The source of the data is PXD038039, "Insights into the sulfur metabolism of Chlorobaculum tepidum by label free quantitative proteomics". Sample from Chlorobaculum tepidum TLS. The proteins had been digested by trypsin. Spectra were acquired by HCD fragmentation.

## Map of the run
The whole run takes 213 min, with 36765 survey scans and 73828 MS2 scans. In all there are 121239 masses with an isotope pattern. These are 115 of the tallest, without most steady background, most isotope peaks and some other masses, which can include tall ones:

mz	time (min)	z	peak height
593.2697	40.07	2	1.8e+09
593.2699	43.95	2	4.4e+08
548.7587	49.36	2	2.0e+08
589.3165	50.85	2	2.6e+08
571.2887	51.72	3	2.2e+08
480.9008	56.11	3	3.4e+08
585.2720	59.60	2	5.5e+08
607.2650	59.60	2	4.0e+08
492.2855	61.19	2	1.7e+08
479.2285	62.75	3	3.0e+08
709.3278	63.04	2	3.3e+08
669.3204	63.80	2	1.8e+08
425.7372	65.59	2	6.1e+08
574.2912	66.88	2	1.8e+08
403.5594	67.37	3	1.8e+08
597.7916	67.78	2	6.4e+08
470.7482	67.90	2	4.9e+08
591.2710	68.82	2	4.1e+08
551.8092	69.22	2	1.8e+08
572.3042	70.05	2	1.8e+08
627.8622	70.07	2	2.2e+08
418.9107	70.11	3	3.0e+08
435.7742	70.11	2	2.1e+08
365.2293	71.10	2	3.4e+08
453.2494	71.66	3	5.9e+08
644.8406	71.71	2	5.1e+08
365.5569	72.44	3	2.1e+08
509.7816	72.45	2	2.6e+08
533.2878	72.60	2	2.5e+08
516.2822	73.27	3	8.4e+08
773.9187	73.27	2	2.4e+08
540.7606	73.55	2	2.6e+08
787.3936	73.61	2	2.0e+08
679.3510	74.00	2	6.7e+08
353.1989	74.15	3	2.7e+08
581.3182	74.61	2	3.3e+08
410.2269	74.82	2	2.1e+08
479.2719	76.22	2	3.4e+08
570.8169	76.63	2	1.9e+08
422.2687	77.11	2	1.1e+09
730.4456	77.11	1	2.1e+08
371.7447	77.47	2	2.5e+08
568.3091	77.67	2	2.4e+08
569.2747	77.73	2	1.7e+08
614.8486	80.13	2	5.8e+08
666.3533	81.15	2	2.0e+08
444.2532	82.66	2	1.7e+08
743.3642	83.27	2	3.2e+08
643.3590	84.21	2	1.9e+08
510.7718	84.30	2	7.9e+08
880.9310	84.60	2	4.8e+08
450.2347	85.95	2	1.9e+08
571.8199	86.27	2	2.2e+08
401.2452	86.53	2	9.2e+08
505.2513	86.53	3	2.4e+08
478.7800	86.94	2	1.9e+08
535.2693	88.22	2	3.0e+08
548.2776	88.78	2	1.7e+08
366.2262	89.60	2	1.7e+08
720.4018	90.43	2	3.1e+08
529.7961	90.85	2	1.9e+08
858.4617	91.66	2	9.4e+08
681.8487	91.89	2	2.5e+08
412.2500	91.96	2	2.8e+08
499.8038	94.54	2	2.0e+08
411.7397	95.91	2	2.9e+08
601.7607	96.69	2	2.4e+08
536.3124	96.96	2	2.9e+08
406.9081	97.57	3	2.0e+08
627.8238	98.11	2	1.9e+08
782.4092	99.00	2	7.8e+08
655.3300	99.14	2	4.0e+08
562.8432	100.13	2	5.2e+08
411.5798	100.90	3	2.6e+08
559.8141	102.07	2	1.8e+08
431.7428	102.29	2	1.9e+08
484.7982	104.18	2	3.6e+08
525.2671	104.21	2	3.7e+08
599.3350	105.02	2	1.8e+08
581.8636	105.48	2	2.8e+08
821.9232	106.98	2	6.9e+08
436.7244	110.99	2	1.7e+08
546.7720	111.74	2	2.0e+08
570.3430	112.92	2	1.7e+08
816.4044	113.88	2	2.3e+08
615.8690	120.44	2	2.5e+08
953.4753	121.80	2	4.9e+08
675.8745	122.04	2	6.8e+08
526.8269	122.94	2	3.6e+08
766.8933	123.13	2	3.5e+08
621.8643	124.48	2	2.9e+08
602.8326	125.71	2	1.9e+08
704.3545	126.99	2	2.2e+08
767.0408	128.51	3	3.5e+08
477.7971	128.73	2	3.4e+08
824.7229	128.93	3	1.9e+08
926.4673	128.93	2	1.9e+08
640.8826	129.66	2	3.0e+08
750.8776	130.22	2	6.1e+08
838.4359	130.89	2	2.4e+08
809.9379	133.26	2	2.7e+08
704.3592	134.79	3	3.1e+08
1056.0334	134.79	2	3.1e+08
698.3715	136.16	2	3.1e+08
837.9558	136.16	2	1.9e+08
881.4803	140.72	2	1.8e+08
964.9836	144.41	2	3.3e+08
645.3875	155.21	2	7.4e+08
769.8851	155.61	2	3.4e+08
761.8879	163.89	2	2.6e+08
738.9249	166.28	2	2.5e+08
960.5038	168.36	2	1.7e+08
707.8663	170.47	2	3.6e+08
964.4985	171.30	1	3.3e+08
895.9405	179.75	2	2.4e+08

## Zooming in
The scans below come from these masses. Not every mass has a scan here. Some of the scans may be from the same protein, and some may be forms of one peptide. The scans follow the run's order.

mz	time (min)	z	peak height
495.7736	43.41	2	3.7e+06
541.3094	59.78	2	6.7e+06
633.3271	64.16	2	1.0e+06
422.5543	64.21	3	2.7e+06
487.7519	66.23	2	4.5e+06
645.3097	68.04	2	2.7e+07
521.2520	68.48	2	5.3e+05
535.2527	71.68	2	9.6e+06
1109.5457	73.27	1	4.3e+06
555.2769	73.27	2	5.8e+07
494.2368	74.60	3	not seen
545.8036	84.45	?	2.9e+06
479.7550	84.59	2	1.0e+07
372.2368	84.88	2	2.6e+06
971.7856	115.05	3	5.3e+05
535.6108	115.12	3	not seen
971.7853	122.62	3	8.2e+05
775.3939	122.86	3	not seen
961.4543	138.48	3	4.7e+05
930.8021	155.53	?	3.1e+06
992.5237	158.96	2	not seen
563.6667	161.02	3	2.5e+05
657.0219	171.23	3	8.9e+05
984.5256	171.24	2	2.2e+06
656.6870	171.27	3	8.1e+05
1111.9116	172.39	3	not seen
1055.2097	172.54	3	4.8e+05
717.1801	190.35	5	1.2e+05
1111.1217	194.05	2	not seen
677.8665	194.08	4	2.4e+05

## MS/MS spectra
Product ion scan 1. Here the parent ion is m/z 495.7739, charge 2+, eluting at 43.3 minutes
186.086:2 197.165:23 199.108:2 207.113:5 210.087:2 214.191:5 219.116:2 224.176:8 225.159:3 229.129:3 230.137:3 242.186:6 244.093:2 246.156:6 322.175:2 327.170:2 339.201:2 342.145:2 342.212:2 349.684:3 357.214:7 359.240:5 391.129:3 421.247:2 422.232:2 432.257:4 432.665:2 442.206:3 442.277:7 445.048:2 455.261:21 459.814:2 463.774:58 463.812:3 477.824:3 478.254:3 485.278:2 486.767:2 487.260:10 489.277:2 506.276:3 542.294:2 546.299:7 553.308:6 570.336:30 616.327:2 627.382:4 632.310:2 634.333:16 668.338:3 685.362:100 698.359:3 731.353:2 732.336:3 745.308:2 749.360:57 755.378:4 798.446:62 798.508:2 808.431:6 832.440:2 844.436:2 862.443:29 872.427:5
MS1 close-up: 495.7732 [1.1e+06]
Peak assignments:
246.156 y2 +AR
359.240 y3 +I
506.276 y4 +M(+15.99)
634.333 y5 +Q
749.360 y6 +D
862.443 y7 +I
242.186 b2 +KI
357.214 b3 +D
632.310 b5 +QM(+15.99)
229.129 y2-NH3
342.212 y3-NH3
442.277 y4-CH4SO
570.336 y5-CH4SO
685.362 y6-CH4SO
731.353 y6-H2O
732.336 y6-NH3
798.446 y7-CH4SO
844.436 y7-H2O
224.176 b2-H2O
225.159 b2-NH3
339.201 b3-H2O
214.191 a2
463.774 parent-CH4SO++
486.767 parent-H2O++
487.260 parent-NH3++
391.129 int(DQM(+15.99))
Candidate: KIDQM(+15.99)IAR (very high)
From: Uncharacterized protein (CT2147, Q8KAK9)

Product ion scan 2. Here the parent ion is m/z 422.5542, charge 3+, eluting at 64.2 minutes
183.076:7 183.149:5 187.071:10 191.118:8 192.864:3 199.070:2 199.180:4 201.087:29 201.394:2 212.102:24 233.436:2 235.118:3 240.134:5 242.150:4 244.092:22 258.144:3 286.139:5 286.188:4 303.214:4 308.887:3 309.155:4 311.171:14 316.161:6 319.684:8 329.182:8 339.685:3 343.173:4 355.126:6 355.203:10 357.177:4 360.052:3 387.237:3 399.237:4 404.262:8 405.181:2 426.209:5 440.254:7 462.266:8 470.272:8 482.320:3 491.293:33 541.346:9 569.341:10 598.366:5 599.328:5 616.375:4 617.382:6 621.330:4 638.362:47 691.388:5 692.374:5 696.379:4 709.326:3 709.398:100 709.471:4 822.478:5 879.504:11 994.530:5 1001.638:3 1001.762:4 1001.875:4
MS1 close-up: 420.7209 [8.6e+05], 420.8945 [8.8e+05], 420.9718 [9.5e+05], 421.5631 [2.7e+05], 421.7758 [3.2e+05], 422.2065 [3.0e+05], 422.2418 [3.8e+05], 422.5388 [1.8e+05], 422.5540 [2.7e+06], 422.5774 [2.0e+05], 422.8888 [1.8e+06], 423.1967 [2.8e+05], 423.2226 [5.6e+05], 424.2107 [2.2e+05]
Peak assignments:
303.214 y2 +KR
404.262 y3 +T
491.293 y4 +S
638.362 y5 +F
319.684 y5++
709.398 y6 +A
355.203 y6++
822.478 y7 +I
879.504 y8 +G
440.254 y8++
994.530 y9 +D
201.087 b2 +AE
286.188 y2-NH3
387.237 y3-NH3
621.330 y5-NH3
311.171 y5-NH3++
691.388 y6-H2O
692.374 y6-NH3
183.076 b2-H2O
187.071 int(AD)
242.150 int(GIA)
244.092 int(ADG)
286.139 int(DGI)
357.177 int(ADGI)
Candidate: AEADGIAFSTKR (very high)
From: Uncharacterized protein (CT2147, Q8KAK9)
Likely interfering peptide: RLEAVPHTSVR (3+, m/z 422.24): b3 399.237, y4 462.266, b4 470.272, b5 569.341, y5 599.328, y6 696.379

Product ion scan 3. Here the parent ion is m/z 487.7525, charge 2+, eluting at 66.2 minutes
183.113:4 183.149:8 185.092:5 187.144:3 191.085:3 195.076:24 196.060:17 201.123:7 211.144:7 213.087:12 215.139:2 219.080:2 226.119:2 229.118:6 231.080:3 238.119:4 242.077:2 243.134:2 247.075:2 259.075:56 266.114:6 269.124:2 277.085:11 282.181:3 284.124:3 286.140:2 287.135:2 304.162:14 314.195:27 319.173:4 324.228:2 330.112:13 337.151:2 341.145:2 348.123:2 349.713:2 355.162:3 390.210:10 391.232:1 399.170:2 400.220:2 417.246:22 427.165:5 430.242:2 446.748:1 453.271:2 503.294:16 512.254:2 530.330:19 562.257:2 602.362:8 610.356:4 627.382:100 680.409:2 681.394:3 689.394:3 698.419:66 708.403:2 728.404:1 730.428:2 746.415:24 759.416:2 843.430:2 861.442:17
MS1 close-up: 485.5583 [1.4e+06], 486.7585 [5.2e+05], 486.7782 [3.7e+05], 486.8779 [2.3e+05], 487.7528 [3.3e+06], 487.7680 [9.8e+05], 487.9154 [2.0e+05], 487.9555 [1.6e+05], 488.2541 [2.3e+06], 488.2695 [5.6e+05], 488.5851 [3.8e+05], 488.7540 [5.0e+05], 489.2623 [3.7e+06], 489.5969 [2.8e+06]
Peak assignments:
304.162 y2 +ER
417.246 y3 +I
530.330 y4 +L
627.382 y5 +P
314.195 y5++
698.419 y6 +A
349.713 y6++
277.085 b2 +EM(+15.99)
348.123 b3 +A
287.135 y2-NH3
400.220 y3-NH3
610.356 y5-NH3
680.409 y6-H2O
681.394 y6-NH3
213.087 b2-CH4SO
259.075 b2-H2O
284.124 b3-CH4SO
330.112 b3-H2O
427.165 b4-H2O
183.149 int(PL-CO)
191.085 int(M(+15.99)A-CO)
211.144 int(PL)
215.139 int(IE-CO)
219.080 int(M(+15.99)A)
243.134 int(IE)
282.181 int(APL)
324.228 int(PLI)
453.271 int(PLIE)
Candidate: EM(+15.99)APLIER (very high)
From: Uncharacterized protein (CT2147, Q8KAK9)
Likely interfering peptide: LDGSVLAGSR (2+, m/z 487.77): b2 229.118, b3 286.140, y3 319.173, y4 390.210, y5 503.294, y6 602.362, y7 689.394, y8 746.415, y9 861.442

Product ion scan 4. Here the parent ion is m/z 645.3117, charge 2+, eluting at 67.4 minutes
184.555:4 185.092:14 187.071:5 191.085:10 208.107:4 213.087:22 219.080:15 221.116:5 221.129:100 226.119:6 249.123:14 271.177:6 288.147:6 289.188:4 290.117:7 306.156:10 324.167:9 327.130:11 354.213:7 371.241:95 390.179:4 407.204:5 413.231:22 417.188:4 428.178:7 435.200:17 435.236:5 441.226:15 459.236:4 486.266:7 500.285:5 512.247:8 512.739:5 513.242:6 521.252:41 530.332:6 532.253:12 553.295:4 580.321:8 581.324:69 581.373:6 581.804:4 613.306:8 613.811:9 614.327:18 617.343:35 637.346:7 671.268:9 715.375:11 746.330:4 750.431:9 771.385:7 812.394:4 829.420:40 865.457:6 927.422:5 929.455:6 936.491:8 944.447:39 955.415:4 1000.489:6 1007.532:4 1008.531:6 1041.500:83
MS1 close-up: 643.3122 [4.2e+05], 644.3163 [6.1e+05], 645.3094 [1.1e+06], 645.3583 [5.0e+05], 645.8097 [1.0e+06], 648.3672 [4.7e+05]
Peak assignments:
371.241 y3 +PVR
486.266 y4 +D
614.327 y5 +Q
715.375 y6 +T
829.420 y7 +N
944.447 y8 +D
1041.500 y9 +P
521.252 y9++
249.123 b2 +TF
354.213 y3-NH3
812.394 y7-NH3
927.422 y8-NH3
512.247 y9-H2O++
512.739 y9-NH3++
221.129 a2
185.092 int(PD-CO)
213.087 int(PD)
327.130 int(PDN)
428.178 int(PDNT)
671.268 int(PDNTQD)
513.242 y9-NH3++ M+1
Candidate: TFPDNTQDPVR (very high)
From: Uncharacterized protein (CT2147, Q8KAK9)

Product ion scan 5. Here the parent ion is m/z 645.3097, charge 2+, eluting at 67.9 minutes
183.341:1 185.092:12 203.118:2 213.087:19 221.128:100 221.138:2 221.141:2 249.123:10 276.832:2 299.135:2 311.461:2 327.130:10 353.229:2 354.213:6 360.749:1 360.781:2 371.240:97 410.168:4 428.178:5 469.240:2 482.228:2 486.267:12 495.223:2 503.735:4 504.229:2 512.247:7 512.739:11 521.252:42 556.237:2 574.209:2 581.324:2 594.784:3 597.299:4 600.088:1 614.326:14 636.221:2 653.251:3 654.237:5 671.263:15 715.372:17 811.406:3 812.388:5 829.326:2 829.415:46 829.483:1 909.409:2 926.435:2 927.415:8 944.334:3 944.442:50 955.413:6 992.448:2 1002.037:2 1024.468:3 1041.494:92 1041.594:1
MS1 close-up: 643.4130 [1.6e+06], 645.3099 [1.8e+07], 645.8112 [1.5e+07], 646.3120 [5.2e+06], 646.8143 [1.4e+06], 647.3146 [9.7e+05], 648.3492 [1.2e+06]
Same precursor as scan 4. The peaks in common include scan 4's y3, y4, y5, y6, y7, y8, y9 and y9++.
Peak assignments:
371.240 y3 +PVR
486.267 y4 +D
614.326 y5 +Q
715.372 y6 +T
829.415 y7 +N
944.442 y8 +D
1041.494 y9 +P
521.252 y9++
594.784 y10++ +F
249.123 b2 +TF
353.229 y3-H2O
354.213 y3-NH3
469.240 y4-NH3
597.299 y5-NH3
811.406 y7-H2O
812.388 y7-NH3
926.435 y8-H2O
927.415 y8-NH3
1024.468 y9-NH3
512.247 y9-H2O++
512.739 y9-NH3++
221.128 a2
185.092 int(PD-CO)
213.087 int(PD)
327.130 int(PDN)
428.178 int(PDNT)
556.237 int(PDNTQ)
671.263 int(PDNTQD)
Candidate: TFPDNTQDPVR (very high)
From: Uncharacterized protein (CT2147, Q8KAK9)

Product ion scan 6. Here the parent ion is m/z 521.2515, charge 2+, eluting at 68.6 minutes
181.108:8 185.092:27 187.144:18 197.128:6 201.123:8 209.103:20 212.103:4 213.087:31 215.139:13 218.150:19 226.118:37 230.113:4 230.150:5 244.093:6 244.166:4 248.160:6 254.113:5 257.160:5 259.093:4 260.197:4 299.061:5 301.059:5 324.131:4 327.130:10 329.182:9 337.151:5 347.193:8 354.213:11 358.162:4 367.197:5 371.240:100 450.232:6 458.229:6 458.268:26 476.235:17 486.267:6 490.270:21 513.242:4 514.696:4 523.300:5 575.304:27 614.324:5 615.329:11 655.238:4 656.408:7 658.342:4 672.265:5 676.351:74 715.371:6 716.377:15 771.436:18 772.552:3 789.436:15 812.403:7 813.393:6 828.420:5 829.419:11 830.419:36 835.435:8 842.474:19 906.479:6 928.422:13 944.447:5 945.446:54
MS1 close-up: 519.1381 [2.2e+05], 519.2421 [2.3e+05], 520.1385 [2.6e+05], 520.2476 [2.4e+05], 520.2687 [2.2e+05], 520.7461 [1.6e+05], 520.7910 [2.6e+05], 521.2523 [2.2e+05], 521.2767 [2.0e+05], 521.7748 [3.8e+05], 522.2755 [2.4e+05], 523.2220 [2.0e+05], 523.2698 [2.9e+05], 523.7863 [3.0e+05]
Relative to scan 5, the neutral mass is about 248.12 Da lighter. Recurring here: scan 5's y3, y4, y5, y6, y7 and y8.
Peak assignments:
371.240 y3 +PVR
486.267 y4 +D
614.324 y5 +Q
715.371 y6 +T
829.419 y7 +N
944.447 y8 +D
213.087 b2 +PD
327.130 b3 +N
257.160 y2-NH3
354.213 y3-NH3
185.092 a2
Candidate: PDNTQDPVR (very high)
From: Uncharacterized protein (CT2147, Q8KAK9)

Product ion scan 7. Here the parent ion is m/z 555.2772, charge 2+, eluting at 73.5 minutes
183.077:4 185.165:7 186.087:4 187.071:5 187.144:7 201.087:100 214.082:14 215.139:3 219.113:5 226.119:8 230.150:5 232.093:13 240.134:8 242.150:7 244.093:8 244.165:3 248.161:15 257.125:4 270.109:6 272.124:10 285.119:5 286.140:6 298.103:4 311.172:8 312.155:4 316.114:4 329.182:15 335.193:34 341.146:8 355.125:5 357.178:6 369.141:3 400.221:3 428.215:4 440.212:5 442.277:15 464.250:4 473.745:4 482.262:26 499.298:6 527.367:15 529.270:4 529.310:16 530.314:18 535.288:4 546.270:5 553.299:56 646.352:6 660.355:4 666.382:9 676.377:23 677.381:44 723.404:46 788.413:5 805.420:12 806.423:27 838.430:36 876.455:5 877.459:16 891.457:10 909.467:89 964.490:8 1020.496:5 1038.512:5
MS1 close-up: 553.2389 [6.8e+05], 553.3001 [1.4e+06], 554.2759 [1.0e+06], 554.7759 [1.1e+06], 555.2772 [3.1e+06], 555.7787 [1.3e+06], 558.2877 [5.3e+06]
Relative to scan 2, the neutral mass is about 156.10 Da lighter. Recurring here: that scan's b2. Moved by the same mass: that scan's y3 to 248.161 (y2 here), y4 to 335.193 (y3 here), y5 to 482.262 (y4 here), y6 to 553.299 (y5 here), y7 to 666.382 (y6 here).
Peak assignments:
248.161 y2 +TK
335.193 y3 +S
482.262 y4 +F
553.299 y5 +A
666.382 y6 +I
723.404 y7 +G
838.430 y8 +D
909.467 y9 +A
1038.512 y10 +E
201.087 b2 +AE
272.124 b3 +A
230.150 y2-H2O
464.250 y4-H2O
535.288 y5-H2O
891.457 y9-H2O
1020.496 y10-H2O
183.077 b2-H2O
369.141 b4-H2O
546.270 parent-H2O++
187.071 int(AD)
219.113 int(AF)
242.150 int(GIA)
244.093 int(ADG)
286.140 int(DGI)
298.103 int(EAD-H2O)
316.114 int(EAD)
357.178 int(ADGI)
Candidate: AEADGIAFSTK (very high)
From: Uncharacterized protein (CT2147, Q8KAK9)
Likely interfering peptide: SGSAEFSGPLR (2+, m/z 554.28): b3 232.093, y4 442.277, y5 529.310, y6 676.377, y7 805.420, y8 876.455

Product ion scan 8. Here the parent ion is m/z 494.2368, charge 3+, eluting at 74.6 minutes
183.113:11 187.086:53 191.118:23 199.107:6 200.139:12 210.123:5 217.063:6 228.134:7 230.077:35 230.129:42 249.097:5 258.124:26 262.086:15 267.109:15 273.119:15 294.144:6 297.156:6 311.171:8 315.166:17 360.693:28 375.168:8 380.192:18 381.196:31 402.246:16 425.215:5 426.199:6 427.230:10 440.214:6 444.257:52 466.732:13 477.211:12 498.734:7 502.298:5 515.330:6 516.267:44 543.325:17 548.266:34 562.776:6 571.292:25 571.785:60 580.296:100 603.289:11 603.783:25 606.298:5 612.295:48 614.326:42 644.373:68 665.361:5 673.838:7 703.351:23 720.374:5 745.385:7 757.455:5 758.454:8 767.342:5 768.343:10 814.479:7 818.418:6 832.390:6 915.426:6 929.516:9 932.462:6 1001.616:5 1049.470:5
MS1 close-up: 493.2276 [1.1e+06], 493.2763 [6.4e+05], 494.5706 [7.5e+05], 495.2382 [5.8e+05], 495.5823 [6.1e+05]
Peak assignments:
720.374 y5
360.693 y5++
425.215 y6++ +E
498.734 y7++ +M(+15.99)
548.266 y8++ +V
612.295 y9++ +Q
258.124 b2 +AW
606.298 y4-NH3
703.351 y5-NH3
832.390 y6-NH3
932.462 y7-CH4SO
466.732 y7-CH4SO++
516.267 y8-CH4SO++
580.296 y9-CH4SO++
603.289 y9-H2O++
603.783 y9-NH3++
230.129 a2
375.168 int(QVM(+15.99))
Candidate: AWQVM(+15.99)EPYRER (very high)
From: Uncharacterized protein (CT2147, Q8KAK9)

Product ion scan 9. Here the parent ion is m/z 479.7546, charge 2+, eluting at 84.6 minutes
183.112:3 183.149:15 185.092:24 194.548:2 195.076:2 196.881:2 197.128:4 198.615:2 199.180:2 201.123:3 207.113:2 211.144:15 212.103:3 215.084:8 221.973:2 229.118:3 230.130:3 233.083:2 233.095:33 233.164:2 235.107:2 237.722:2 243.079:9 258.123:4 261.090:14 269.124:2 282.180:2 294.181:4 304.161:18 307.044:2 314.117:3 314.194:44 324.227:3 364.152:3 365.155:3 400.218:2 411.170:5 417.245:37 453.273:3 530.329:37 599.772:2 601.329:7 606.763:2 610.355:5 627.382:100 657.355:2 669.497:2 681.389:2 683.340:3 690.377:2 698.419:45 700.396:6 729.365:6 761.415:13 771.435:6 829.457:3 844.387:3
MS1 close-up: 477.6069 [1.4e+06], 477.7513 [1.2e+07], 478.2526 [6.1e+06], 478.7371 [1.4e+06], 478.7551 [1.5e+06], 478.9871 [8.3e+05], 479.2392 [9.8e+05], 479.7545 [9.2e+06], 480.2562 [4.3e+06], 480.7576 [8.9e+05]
Against scan 3, this peptide measures about 16.00 Da lighter. Shared peaks include that scan's y2, y3, y4, y5, y5++ and y6. Moved by the same mass: that scan's b2 to 261.090.
Peak assignments:
304.161 y2 +ER
417.245 y3 +I
530.329 y4 +L
627.382 y5 +P
314.194 y5++
698.419 y6 +A
829.457 y7 +M
261.090 b2 +EM
400.218 y3-NH3
610.355 y5-NH3
681.389 y6-NH3
243.079 b2-H2O
314.117 b3-H2O
411.170 b4-H2O
233.095 a2
183.149 int(PL-CO)
211.144 int(PL)
282.180 int(APL)
324.227 int(PLI)
453.273 int(PLIE)
Candidate: EMAPLIER (very high)
From: Uncharacterized protein (CT2147, Q8KAK9)

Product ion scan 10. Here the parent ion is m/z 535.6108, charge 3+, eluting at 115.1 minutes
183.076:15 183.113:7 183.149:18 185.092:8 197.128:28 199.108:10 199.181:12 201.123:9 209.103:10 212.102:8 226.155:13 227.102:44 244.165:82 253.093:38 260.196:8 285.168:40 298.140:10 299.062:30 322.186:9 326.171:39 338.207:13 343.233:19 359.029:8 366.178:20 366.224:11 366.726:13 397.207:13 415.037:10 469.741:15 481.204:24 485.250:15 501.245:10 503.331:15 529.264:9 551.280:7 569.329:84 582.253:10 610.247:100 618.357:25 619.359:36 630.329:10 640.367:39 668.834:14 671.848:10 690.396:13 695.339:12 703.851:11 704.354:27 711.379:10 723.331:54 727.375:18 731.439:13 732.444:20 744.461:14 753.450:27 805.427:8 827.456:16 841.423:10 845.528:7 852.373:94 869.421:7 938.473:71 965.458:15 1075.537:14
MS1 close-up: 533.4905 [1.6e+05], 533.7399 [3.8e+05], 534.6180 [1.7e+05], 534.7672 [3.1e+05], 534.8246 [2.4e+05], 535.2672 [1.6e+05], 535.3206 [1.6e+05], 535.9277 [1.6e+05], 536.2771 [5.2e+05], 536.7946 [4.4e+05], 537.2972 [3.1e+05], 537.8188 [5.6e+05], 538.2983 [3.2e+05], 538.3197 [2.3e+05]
Peak assignments:
244.165 y2 +PK
343.233 y3 +V
569.329 y5 +PE
285.168 y5++
640.367 y6 +A
753.450 y7 +L
253.093 b2 +DH
366.178 b3 +L
481.204 b4 +D
610.247 b5 +E
723.331 b6 +I
852.373 b7 +E
965.458 b8 +L
226.155 y2-H2O
582.253 a5
695.339 a6
197.128 int(VP)
199.108 int(PE-CO)
227.102 int(PE)
298.140 int(APE)
326.171 int(PEV)
397.207 int(APEV)
Candidate: DHLDEIELAPEVPK (very high)
From: Uncharacterized protein (CT2147, Q8KAK9)

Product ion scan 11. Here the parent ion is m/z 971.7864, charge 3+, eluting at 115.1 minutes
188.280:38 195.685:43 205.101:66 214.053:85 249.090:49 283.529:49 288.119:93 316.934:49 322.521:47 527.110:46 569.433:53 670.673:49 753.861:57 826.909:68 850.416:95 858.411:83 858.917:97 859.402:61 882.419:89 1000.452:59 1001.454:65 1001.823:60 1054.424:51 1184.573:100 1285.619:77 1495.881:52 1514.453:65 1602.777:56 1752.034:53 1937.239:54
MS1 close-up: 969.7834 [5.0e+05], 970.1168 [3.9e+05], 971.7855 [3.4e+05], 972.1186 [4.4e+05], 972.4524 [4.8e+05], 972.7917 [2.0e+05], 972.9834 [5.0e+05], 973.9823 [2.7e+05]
Peak assignments:
1000.452 y10
1184.573 y12 +IA
1285.619 y13 +T
882.419 y17++
249.090 b2 +TM(+15.99)
1602.777 y16-CH4SO
850.416 y17-CH4SO++
1001.454 y10 M+1
Candidate: TM(+15.99)TDALGTEITPPHM(+15.99)TIASYGGTGTAMR (low)
From: Uncharacterized protein (CT2147, Q8KAK9), if the peptide is right

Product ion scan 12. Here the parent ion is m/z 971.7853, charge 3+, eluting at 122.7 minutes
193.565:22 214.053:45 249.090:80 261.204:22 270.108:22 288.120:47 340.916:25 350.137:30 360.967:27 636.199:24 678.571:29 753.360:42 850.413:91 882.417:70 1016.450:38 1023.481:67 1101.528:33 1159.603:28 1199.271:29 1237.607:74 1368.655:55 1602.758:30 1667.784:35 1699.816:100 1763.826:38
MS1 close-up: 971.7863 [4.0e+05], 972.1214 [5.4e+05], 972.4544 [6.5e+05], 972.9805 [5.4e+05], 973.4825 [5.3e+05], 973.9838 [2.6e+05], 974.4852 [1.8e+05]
Peak assignments:
1016.450 y10
1763.826 y17
882.417 y17++
249.090 b2 +TM(+15.99)
350.137 b3 +T
1368.655 y14-CH4SO
1699.816 y17-CH4SO
850.413 y17-CH4SO++
270.108 int(TDA-H2O)
288.120 int(TDA)
Candidate: TM(+15.99)TDALGTEITPPHMTIASYGGTGTAM(+15.99)R (low)
From: Uncharacterized protein (CT2147, Q8KAK9), if the peptide is right

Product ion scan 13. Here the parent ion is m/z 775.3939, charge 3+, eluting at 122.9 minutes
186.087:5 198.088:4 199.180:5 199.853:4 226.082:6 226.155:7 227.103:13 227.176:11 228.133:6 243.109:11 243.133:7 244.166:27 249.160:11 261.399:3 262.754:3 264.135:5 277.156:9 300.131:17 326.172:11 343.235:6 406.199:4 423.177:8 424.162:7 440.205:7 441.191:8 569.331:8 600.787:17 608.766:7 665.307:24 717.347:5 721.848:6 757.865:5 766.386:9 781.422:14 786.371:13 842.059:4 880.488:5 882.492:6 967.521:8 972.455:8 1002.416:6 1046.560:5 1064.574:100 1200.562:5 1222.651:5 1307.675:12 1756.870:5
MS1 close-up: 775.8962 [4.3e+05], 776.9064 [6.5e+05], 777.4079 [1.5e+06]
Against scan 10, this peptide measures about 719.35 Da heavier. The peaks in common include scan 10's y2, y3 and y5. Shifted by that mass: scan 10's b2 to 972.455 (b8 here), b4 to 1200.562 (b10 here).
Peak assignments:
244.166 y2 +PK
343.235 y3 +V
569.331 y5 +PE
882.492 y8 +ELA
277.156 b2 +LY
406.199 b3 +E
972.455 b8
1200.562 b10 +LD
600.787 b10++
665.307 b11++ +E
721.848 b12++ +I
786.371 b13++ +E
226.155 y2-H2O
249.160 a2
326.172 int(PEV)
Candidate: LYEGTRDHLDEIELAPEVPK (very high)
From: Uncharacterized protein (CT2147, Q8KAK9)
Likely interfering peptide: QNGWPSVGTTFTVR (2+, m/z 775.39): b2 243.109, b3 300.131, y7 781.422, y8 880.488, y9 967.521, y10 1064.574, y12 1307.675

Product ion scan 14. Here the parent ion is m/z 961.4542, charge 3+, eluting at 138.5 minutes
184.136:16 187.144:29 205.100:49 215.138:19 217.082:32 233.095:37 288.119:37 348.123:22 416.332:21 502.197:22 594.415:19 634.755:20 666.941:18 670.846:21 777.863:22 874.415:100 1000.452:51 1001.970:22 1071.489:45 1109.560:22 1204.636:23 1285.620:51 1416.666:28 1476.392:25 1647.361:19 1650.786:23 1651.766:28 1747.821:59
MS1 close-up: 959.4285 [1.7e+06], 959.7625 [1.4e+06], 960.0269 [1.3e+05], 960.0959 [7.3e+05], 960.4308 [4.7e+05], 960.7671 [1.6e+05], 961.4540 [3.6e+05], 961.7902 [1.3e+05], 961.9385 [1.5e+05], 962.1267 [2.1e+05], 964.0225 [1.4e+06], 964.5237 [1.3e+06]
Peak assignments:
1000.452 y10
1071.489 y11 +A
1285.620 y13 +TI
1416.666 y14 +M
1650.786 y16 +PH
1747.821 y17 +P
874.415 y17++
233.095 b2 +TM
502.197 b5-H2O
205.100 a2
187.144 int(IT-CO)
215.138 int(IT)
217.082 int(TD)
288.119 int(TDA)
348.123 int(MTD)
Candidate: TMTDALGTEITPPHMTIASYGGTGTAMR isolated at M+1 (high)
From: Uncharacterized protein (CT2147, Q8KAK9)

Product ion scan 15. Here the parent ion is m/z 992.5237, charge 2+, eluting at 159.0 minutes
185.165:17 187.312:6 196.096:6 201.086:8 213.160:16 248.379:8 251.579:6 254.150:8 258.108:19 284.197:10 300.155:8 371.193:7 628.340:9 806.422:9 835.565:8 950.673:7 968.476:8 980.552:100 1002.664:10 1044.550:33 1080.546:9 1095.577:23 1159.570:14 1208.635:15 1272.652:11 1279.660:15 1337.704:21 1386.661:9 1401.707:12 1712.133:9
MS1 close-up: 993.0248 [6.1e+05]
Peak assignments:
1044.550 y10
1159.570 y11 +D
1272.652 y12 +I
1401.707 y13 +E
213.160 b2 +LV
284.197 b3 +A
628.340 y6-CH4SO
980.552 y10-CH4SO
1095.577 y11-CH4SO
1337.704 y13-CH4SO
185.165 a2
258.108 int(AEG)
300.155 int(VAE)
371.193 int(AEGI)
Candidate: LVAEGIEIDPAALGLEAM(+15.99)R (high)
From: Uncharacterized protein (CT2147, Q8KAK9)

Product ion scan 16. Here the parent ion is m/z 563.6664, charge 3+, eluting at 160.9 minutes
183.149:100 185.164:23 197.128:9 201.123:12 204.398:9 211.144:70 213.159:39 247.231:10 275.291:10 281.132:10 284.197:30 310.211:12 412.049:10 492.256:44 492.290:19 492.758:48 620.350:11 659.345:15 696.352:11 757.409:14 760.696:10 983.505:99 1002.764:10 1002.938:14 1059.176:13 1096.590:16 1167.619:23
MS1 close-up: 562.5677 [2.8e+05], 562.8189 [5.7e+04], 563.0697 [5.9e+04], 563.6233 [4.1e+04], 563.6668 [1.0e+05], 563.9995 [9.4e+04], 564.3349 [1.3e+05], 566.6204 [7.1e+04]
Peak assignments:
492.290 y4
620.350 y5 +Q
757.409 y6 +H
983.505 y8 +PE
492.256 y8++
1096.590 y9 +L
1167.619 y10 +A
211.144 b2 +PL
310.211 b3 +V
183.149 a2
185.164 int(LV-CO)
213.159 int(LV)
284.197 int(LVA)
492.758 y8++ M+1
Candidate: PLVLVALPEHQGLFR (very high)
From: Uncharacterized protein (CT2147, Q8KAK9)

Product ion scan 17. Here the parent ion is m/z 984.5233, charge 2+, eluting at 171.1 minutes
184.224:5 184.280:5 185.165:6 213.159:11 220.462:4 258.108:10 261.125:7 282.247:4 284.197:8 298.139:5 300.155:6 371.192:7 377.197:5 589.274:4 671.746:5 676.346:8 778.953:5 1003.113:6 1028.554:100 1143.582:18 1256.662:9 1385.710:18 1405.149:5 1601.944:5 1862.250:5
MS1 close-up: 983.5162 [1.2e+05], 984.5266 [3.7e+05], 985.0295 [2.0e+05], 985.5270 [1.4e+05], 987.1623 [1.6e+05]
Compared with scan 15, this peptide measures about 16.00 Da lighter. The peaks in common include scan 15's b2 and b3. Shifted by that mass: scan 15's y10 to 1028.554, y11 to 1143.582, y12 to 1256.662, y13 to 1385.710.
Peak assignments:
377.197 y3 +AMR
676.346 y6 +GLE
1028.554 y10
1143.582 y11 +D
1256.662 y12 +I
1385.710 y13 +E
213.159 b2 +LV
284.197 b3 +A
185.165 a2
258.108 int(AEG)
300.155 int(VAE)
371.192 int(AEGI)
Candidate: LVAEGIEIDPAALGLEAMR (high)
From: Uncharacterized protein (CT2147, Q8KAK9)

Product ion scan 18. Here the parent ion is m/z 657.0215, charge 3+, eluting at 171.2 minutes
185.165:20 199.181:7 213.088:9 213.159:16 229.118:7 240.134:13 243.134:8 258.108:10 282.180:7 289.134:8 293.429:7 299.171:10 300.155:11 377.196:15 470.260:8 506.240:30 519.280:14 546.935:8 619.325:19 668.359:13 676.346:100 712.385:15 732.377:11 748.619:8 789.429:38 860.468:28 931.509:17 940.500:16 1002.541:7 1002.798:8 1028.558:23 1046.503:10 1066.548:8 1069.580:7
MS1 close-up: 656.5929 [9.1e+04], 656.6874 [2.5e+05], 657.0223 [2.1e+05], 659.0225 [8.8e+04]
Peak assignments:
377.196 y3 +AMR
506.240 y4 +E
619.325 y5 +L
676.346 y6 +G
789.429 y7 +L
860.468 y8 +A
931.509 y9 +A
1028.558 y10 +P
213.159 b2 +LV
470.260 b5 +AEG
712.385 b7 +IE
940.500 b9 +ID
289.134 y2-NH3
185.165 a2
213.088 int(DP)
229.118 int(ID)
240.134 int(PAA)
243.134 int(IE)
258.108 int(AEG)
300.155 int(VAE)
Candidate: LVAEGIEIDPAALGLEAMR isolated at M+1 (very high)
From: Uncharacterized protein (CT2147, Q8KAK9)

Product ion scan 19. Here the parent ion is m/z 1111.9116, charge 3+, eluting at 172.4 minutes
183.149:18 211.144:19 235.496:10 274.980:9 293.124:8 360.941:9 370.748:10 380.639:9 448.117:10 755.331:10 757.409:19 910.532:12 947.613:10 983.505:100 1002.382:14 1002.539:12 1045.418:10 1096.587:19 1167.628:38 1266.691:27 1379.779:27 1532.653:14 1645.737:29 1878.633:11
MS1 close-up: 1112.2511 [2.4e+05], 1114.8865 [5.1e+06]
Against scan 16, this peptide measures about 1644.74 Da heavier. Recurring here: that scan's y6, y8, y9 and y10.
Peak assignments:
757.409 y6
983.505 y8 +PE
1096.587 y9 +L
1167.628 y10 +A
1266.691 y11 +V
1379.779 y12 +L
1532.653 b15
1645.737 b16 +L
183.149 int(LP-CO)
211.144 int(LP)
Candidate: AVDQGINEYHSSSSGLPLVLVALPEHQGLFR (high)
From: Uncharacterized protein (CT2147, Q8KAK9)

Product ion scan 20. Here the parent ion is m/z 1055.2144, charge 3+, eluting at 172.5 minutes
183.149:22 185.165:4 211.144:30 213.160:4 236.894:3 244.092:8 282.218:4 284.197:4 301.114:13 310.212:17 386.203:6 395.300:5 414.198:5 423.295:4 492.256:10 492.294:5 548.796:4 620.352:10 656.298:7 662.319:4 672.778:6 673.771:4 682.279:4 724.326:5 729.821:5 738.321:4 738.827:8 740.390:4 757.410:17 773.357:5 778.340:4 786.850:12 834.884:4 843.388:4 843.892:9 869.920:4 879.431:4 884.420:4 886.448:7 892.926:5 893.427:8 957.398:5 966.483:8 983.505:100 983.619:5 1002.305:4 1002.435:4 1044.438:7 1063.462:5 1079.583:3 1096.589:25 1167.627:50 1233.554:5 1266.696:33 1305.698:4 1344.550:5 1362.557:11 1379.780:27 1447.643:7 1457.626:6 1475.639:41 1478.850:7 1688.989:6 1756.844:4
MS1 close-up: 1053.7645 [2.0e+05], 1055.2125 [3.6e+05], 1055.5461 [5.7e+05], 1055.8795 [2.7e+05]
Relative to scan 19, this peptide measures about 170.09 Da lighter. Shared peaks include scan 19's y6, y8, y9, y10, y11 and y12. Moved by the same mass: scan 19's b15 to 1362.557 (b13 here), b16 to 1475.639 (b14 here).
Peak assignments:
492.294 y4
620.352 y5 +Q
757.410 y6 +H
886.448 y7 +E
983.505 y8 +P
492.256 y8++
1096.589 y9 +L
548.796 y9++
1167.627 y10 +A
1266.696 y11 +V
1379.780 y12 +L
1478.850 y13 +V
1688.989 y15 +PL
244.092 b2 +DQ
301.114 b3 +G
414.198 b4 +I
957.398 b8
1044.438 b9 +S
1362.557 b13
1475.639 b14 +L
738.321 b14++
786.850 b15++ +P
843.388 b16++ +L
892.926 b17++ +V
740.390 y6-NH3
966.483 y8-NH3
1344.550 b13-H2O
672.778 b13-H2O++
1457.626 b14-H2O
778.340 b15-NH3++
834.884 b16-NH3++
884.420 b17-NH3++
386.203 a4
1447.643 a14
183.149 int(LP-CO)
185.165 int(LV-CO)
211.144 int(LP)
213.160 int(LV)
284.197 int(LVA)
310.212 int(PLV)
423.295 int(LPLV)
893.427 b17++ M+1
Candidate: DQGINEYHSSSSGLPLVLVALPEHQGLFR (very high)
From: Uncharacterized protein (CT2147, Q8KAK9)

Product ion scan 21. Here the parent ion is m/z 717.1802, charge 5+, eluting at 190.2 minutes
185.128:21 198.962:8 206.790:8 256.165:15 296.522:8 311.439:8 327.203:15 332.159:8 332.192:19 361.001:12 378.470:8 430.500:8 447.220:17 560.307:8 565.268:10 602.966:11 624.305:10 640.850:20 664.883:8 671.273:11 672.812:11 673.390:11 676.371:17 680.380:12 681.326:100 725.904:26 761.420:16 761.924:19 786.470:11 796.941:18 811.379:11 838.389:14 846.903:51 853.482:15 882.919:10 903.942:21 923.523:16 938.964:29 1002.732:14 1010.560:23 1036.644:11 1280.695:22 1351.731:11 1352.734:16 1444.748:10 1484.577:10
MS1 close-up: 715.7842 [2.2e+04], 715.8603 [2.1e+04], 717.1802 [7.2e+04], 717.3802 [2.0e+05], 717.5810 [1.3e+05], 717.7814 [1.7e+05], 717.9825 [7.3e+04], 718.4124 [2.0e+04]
Peak assignments:
332.192 y3 +GQK
447.220 y4 +D
560.307 y5 +L
673.390 y6 +L
786.470 y7 +L
923.523 y8 +H
1010.560 y9 +S
1280.695 y12 +GNV
640.850 y12++
1351.731 y13 +A
676.371 y13++
725.904 y14++ +V
761.420 y15++ +A
796.941 y16++ +A
853.482 y17++ +I
624.305 b12++
681.326 b13++ +N
811.379 b15++ +PY
846.903 b16++ +A
938.964 b18++ +IA
672.812 b13-NH3++
838.389 b16-NH3++
185.128 int(AI)
256.165 int(AIA)
327.203 int(AIAA)
332.159 int(PYA)
761.924 y15++ M+1
1352.734 y13 M+1
Candidate: FREAEGGKLGSDNPYAIAIAAVAGNVSHLLLDGQK (very high)
From: Uncharacterized protein (CT2147, Q8KAK9)

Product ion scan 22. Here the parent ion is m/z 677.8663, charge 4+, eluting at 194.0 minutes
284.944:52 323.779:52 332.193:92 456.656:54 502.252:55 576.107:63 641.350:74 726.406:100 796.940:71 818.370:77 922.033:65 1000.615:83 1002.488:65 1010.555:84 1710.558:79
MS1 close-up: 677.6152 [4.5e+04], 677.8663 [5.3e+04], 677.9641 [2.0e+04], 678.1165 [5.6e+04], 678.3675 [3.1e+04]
Peak assignments:
332.193 y3 +GQK
1010.555 y9
796.940 y16++
818.370 b8
1002.488 b10 +IA
Candidate: LGSDNPYAIAIAAVAGNVSHLLLDGQK isolated at M+1 (low)
From: Uncharacterized protein (CT2147, Q8KAK9), if the peptide is right

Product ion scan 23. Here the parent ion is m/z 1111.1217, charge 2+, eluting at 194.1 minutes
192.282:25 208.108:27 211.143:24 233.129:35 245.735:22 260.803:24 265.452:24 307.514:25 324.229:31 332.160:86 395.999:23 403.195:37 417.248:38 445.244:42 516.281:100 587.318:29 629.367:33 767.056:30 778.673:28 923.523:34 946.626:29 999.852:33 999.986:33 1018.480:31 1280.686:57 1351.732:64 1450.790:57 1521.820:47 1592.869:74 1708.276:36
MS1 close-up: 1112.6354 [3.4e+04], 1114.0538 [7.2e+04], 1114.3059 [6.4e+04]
Against scan 21, the neutral mass is about 1360.64 Da lighter. Recurring here: scan 21's y8, y12 and y13.
Peak assignments:
923.523 y8
1280.686 y12
1351.732 y13 +A
1450.790 y14 +V
1521.820 y15 +A
1592.869 y16 +A
332.160 b3 +PYA
445.244 b4 +I
516.281 b5 +A
629.367 b6 +I
233.129 a2
417.248 a4
Candidate: PYAIAIAAVAGNVSHLLLDGQK (high)
From: Uncharacterized protein (CT2147, Q8KAK9)

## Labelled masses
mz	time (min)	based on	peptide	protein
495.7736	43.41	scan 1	KIDQM(+15.99)IAR	Uncharacterized protein (Q8KAK9)
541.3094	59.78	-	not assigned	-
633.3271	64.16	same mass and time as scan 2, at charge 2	AEADGIAFSTKR	Uncharacterized protein (Q8KAK9)
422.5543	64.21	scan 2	AEADGIAFSTKR	Uncharacterized protein (Q8KAK9)
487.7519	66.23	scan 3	EM(+15.99)APLIER	Uncharacterized protein (Q8KAK9)
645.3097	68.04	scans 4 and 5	TFPDNTQDPVR	Uncharacterized protein (Q8KAK9)
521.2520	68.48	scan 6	PDNTQDPVR	Uncharacterized protein (Q8KAK9)
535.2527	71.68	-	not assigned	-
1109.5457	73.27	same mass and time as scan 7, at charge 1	AEADGIAFSTK	Uncharacterized protein (Q8KAK9)
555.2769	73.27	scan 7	AEADGIAFSTK	Uncharacterized protein (Q8KAK9)
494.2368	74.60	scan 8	AWQVM(+15.99)EPYRER	Uncharacterized protein (Q8KAK9)
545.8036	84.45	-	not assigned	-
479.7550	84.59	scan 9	EMAPLIER	Uncharacterized protein (Q8KAK9)
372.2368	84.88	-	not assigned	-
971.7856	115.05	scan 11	TM(+15.99)TDALGTEITPPHM(+15.99)TIASYGGTGTAMR (uncertain)	Uncharacterized protein (Q8KAK9), if the peptide is right
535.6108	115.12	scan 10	DHLDEIELAPEVPK	Uncharacterized protein (Q8KAK9)
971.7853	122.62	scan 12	TM(+15.99)TDALGTEITPPHMTIASYGGTGTAM(+15.99)R (uncertain)	Uncharacterized protein (Q8KAK9), if the peptide is right
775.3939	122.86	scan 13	LYEGTRDHLDEIELAPEVPK	Uncharacterized protein (Q8KAK9)
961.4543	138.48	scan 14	TMTDALGTEITPPHMTIASYGGTGTAMR isolated at M+1	Uncharacterized protein (Q8KAK9)
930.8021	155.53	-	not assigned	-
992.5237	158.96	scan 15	LVAEGIEIDPAALGLEAM(+15.99)R	Uncharacterized protein (Q8KAK9)
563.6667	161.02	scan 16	PLVLVALPEHQGLFR	Uncharacterized protein (Q8KAK9)
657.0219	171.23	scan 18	LVAEGIEIDPAALGLEAMR isolated at M+1	Uncharacterized protein (Q8KAK9)
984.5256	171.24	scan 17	LVAEGIEIDPAALGLEAMR	Uncharacterized protein (Q8KAK9)
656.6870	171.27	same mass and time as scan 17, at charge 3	LVAEGIEIDPAALGLEAMR	Uncharacterized protein (Q8KAK9)
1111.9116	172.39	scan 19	AVDQGINEYHSSSSGLPLVLVALPEHQGLFR	Uncharacterized protein (Q8KAK9)
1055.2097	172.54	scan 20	DQGINEYHSSSSGLPLVLVALPEHQGLFR	Uncharacterized protein (Q8KAK9)
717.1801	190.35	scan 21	FREAEGGKLGSDNPYAIAIAAVAGNVSHLLLDGQK	Uncharacterized protein (Q8KAK9)
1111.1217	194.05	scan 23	PYAIAIAAVAGNVSHLLLDGQK	Uncharacterized protein (Q8KAK9)
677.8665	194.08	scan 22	LGSDNPYAIAIAAVAGNVSHLLLDGQK isolated at M+1 (uncertain)	Uncharacterized protein (Q8KAK9), if the peptide is right

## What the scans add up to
- Scans 1, 2, 3, 4, 5, 6, 7, 8, 9, 10, 13, 14, 15, 16, 17, 18, 19, 20, 21 and 23: 16 peptides of Uncharacterized protein (CT2147, Q8KAK9). These scans cover residues 30-40, 48-67, 140-187, 207-237, 245-263 and 266-319 of its 381 residues. Scans 11, 12 and 22 may belong here too.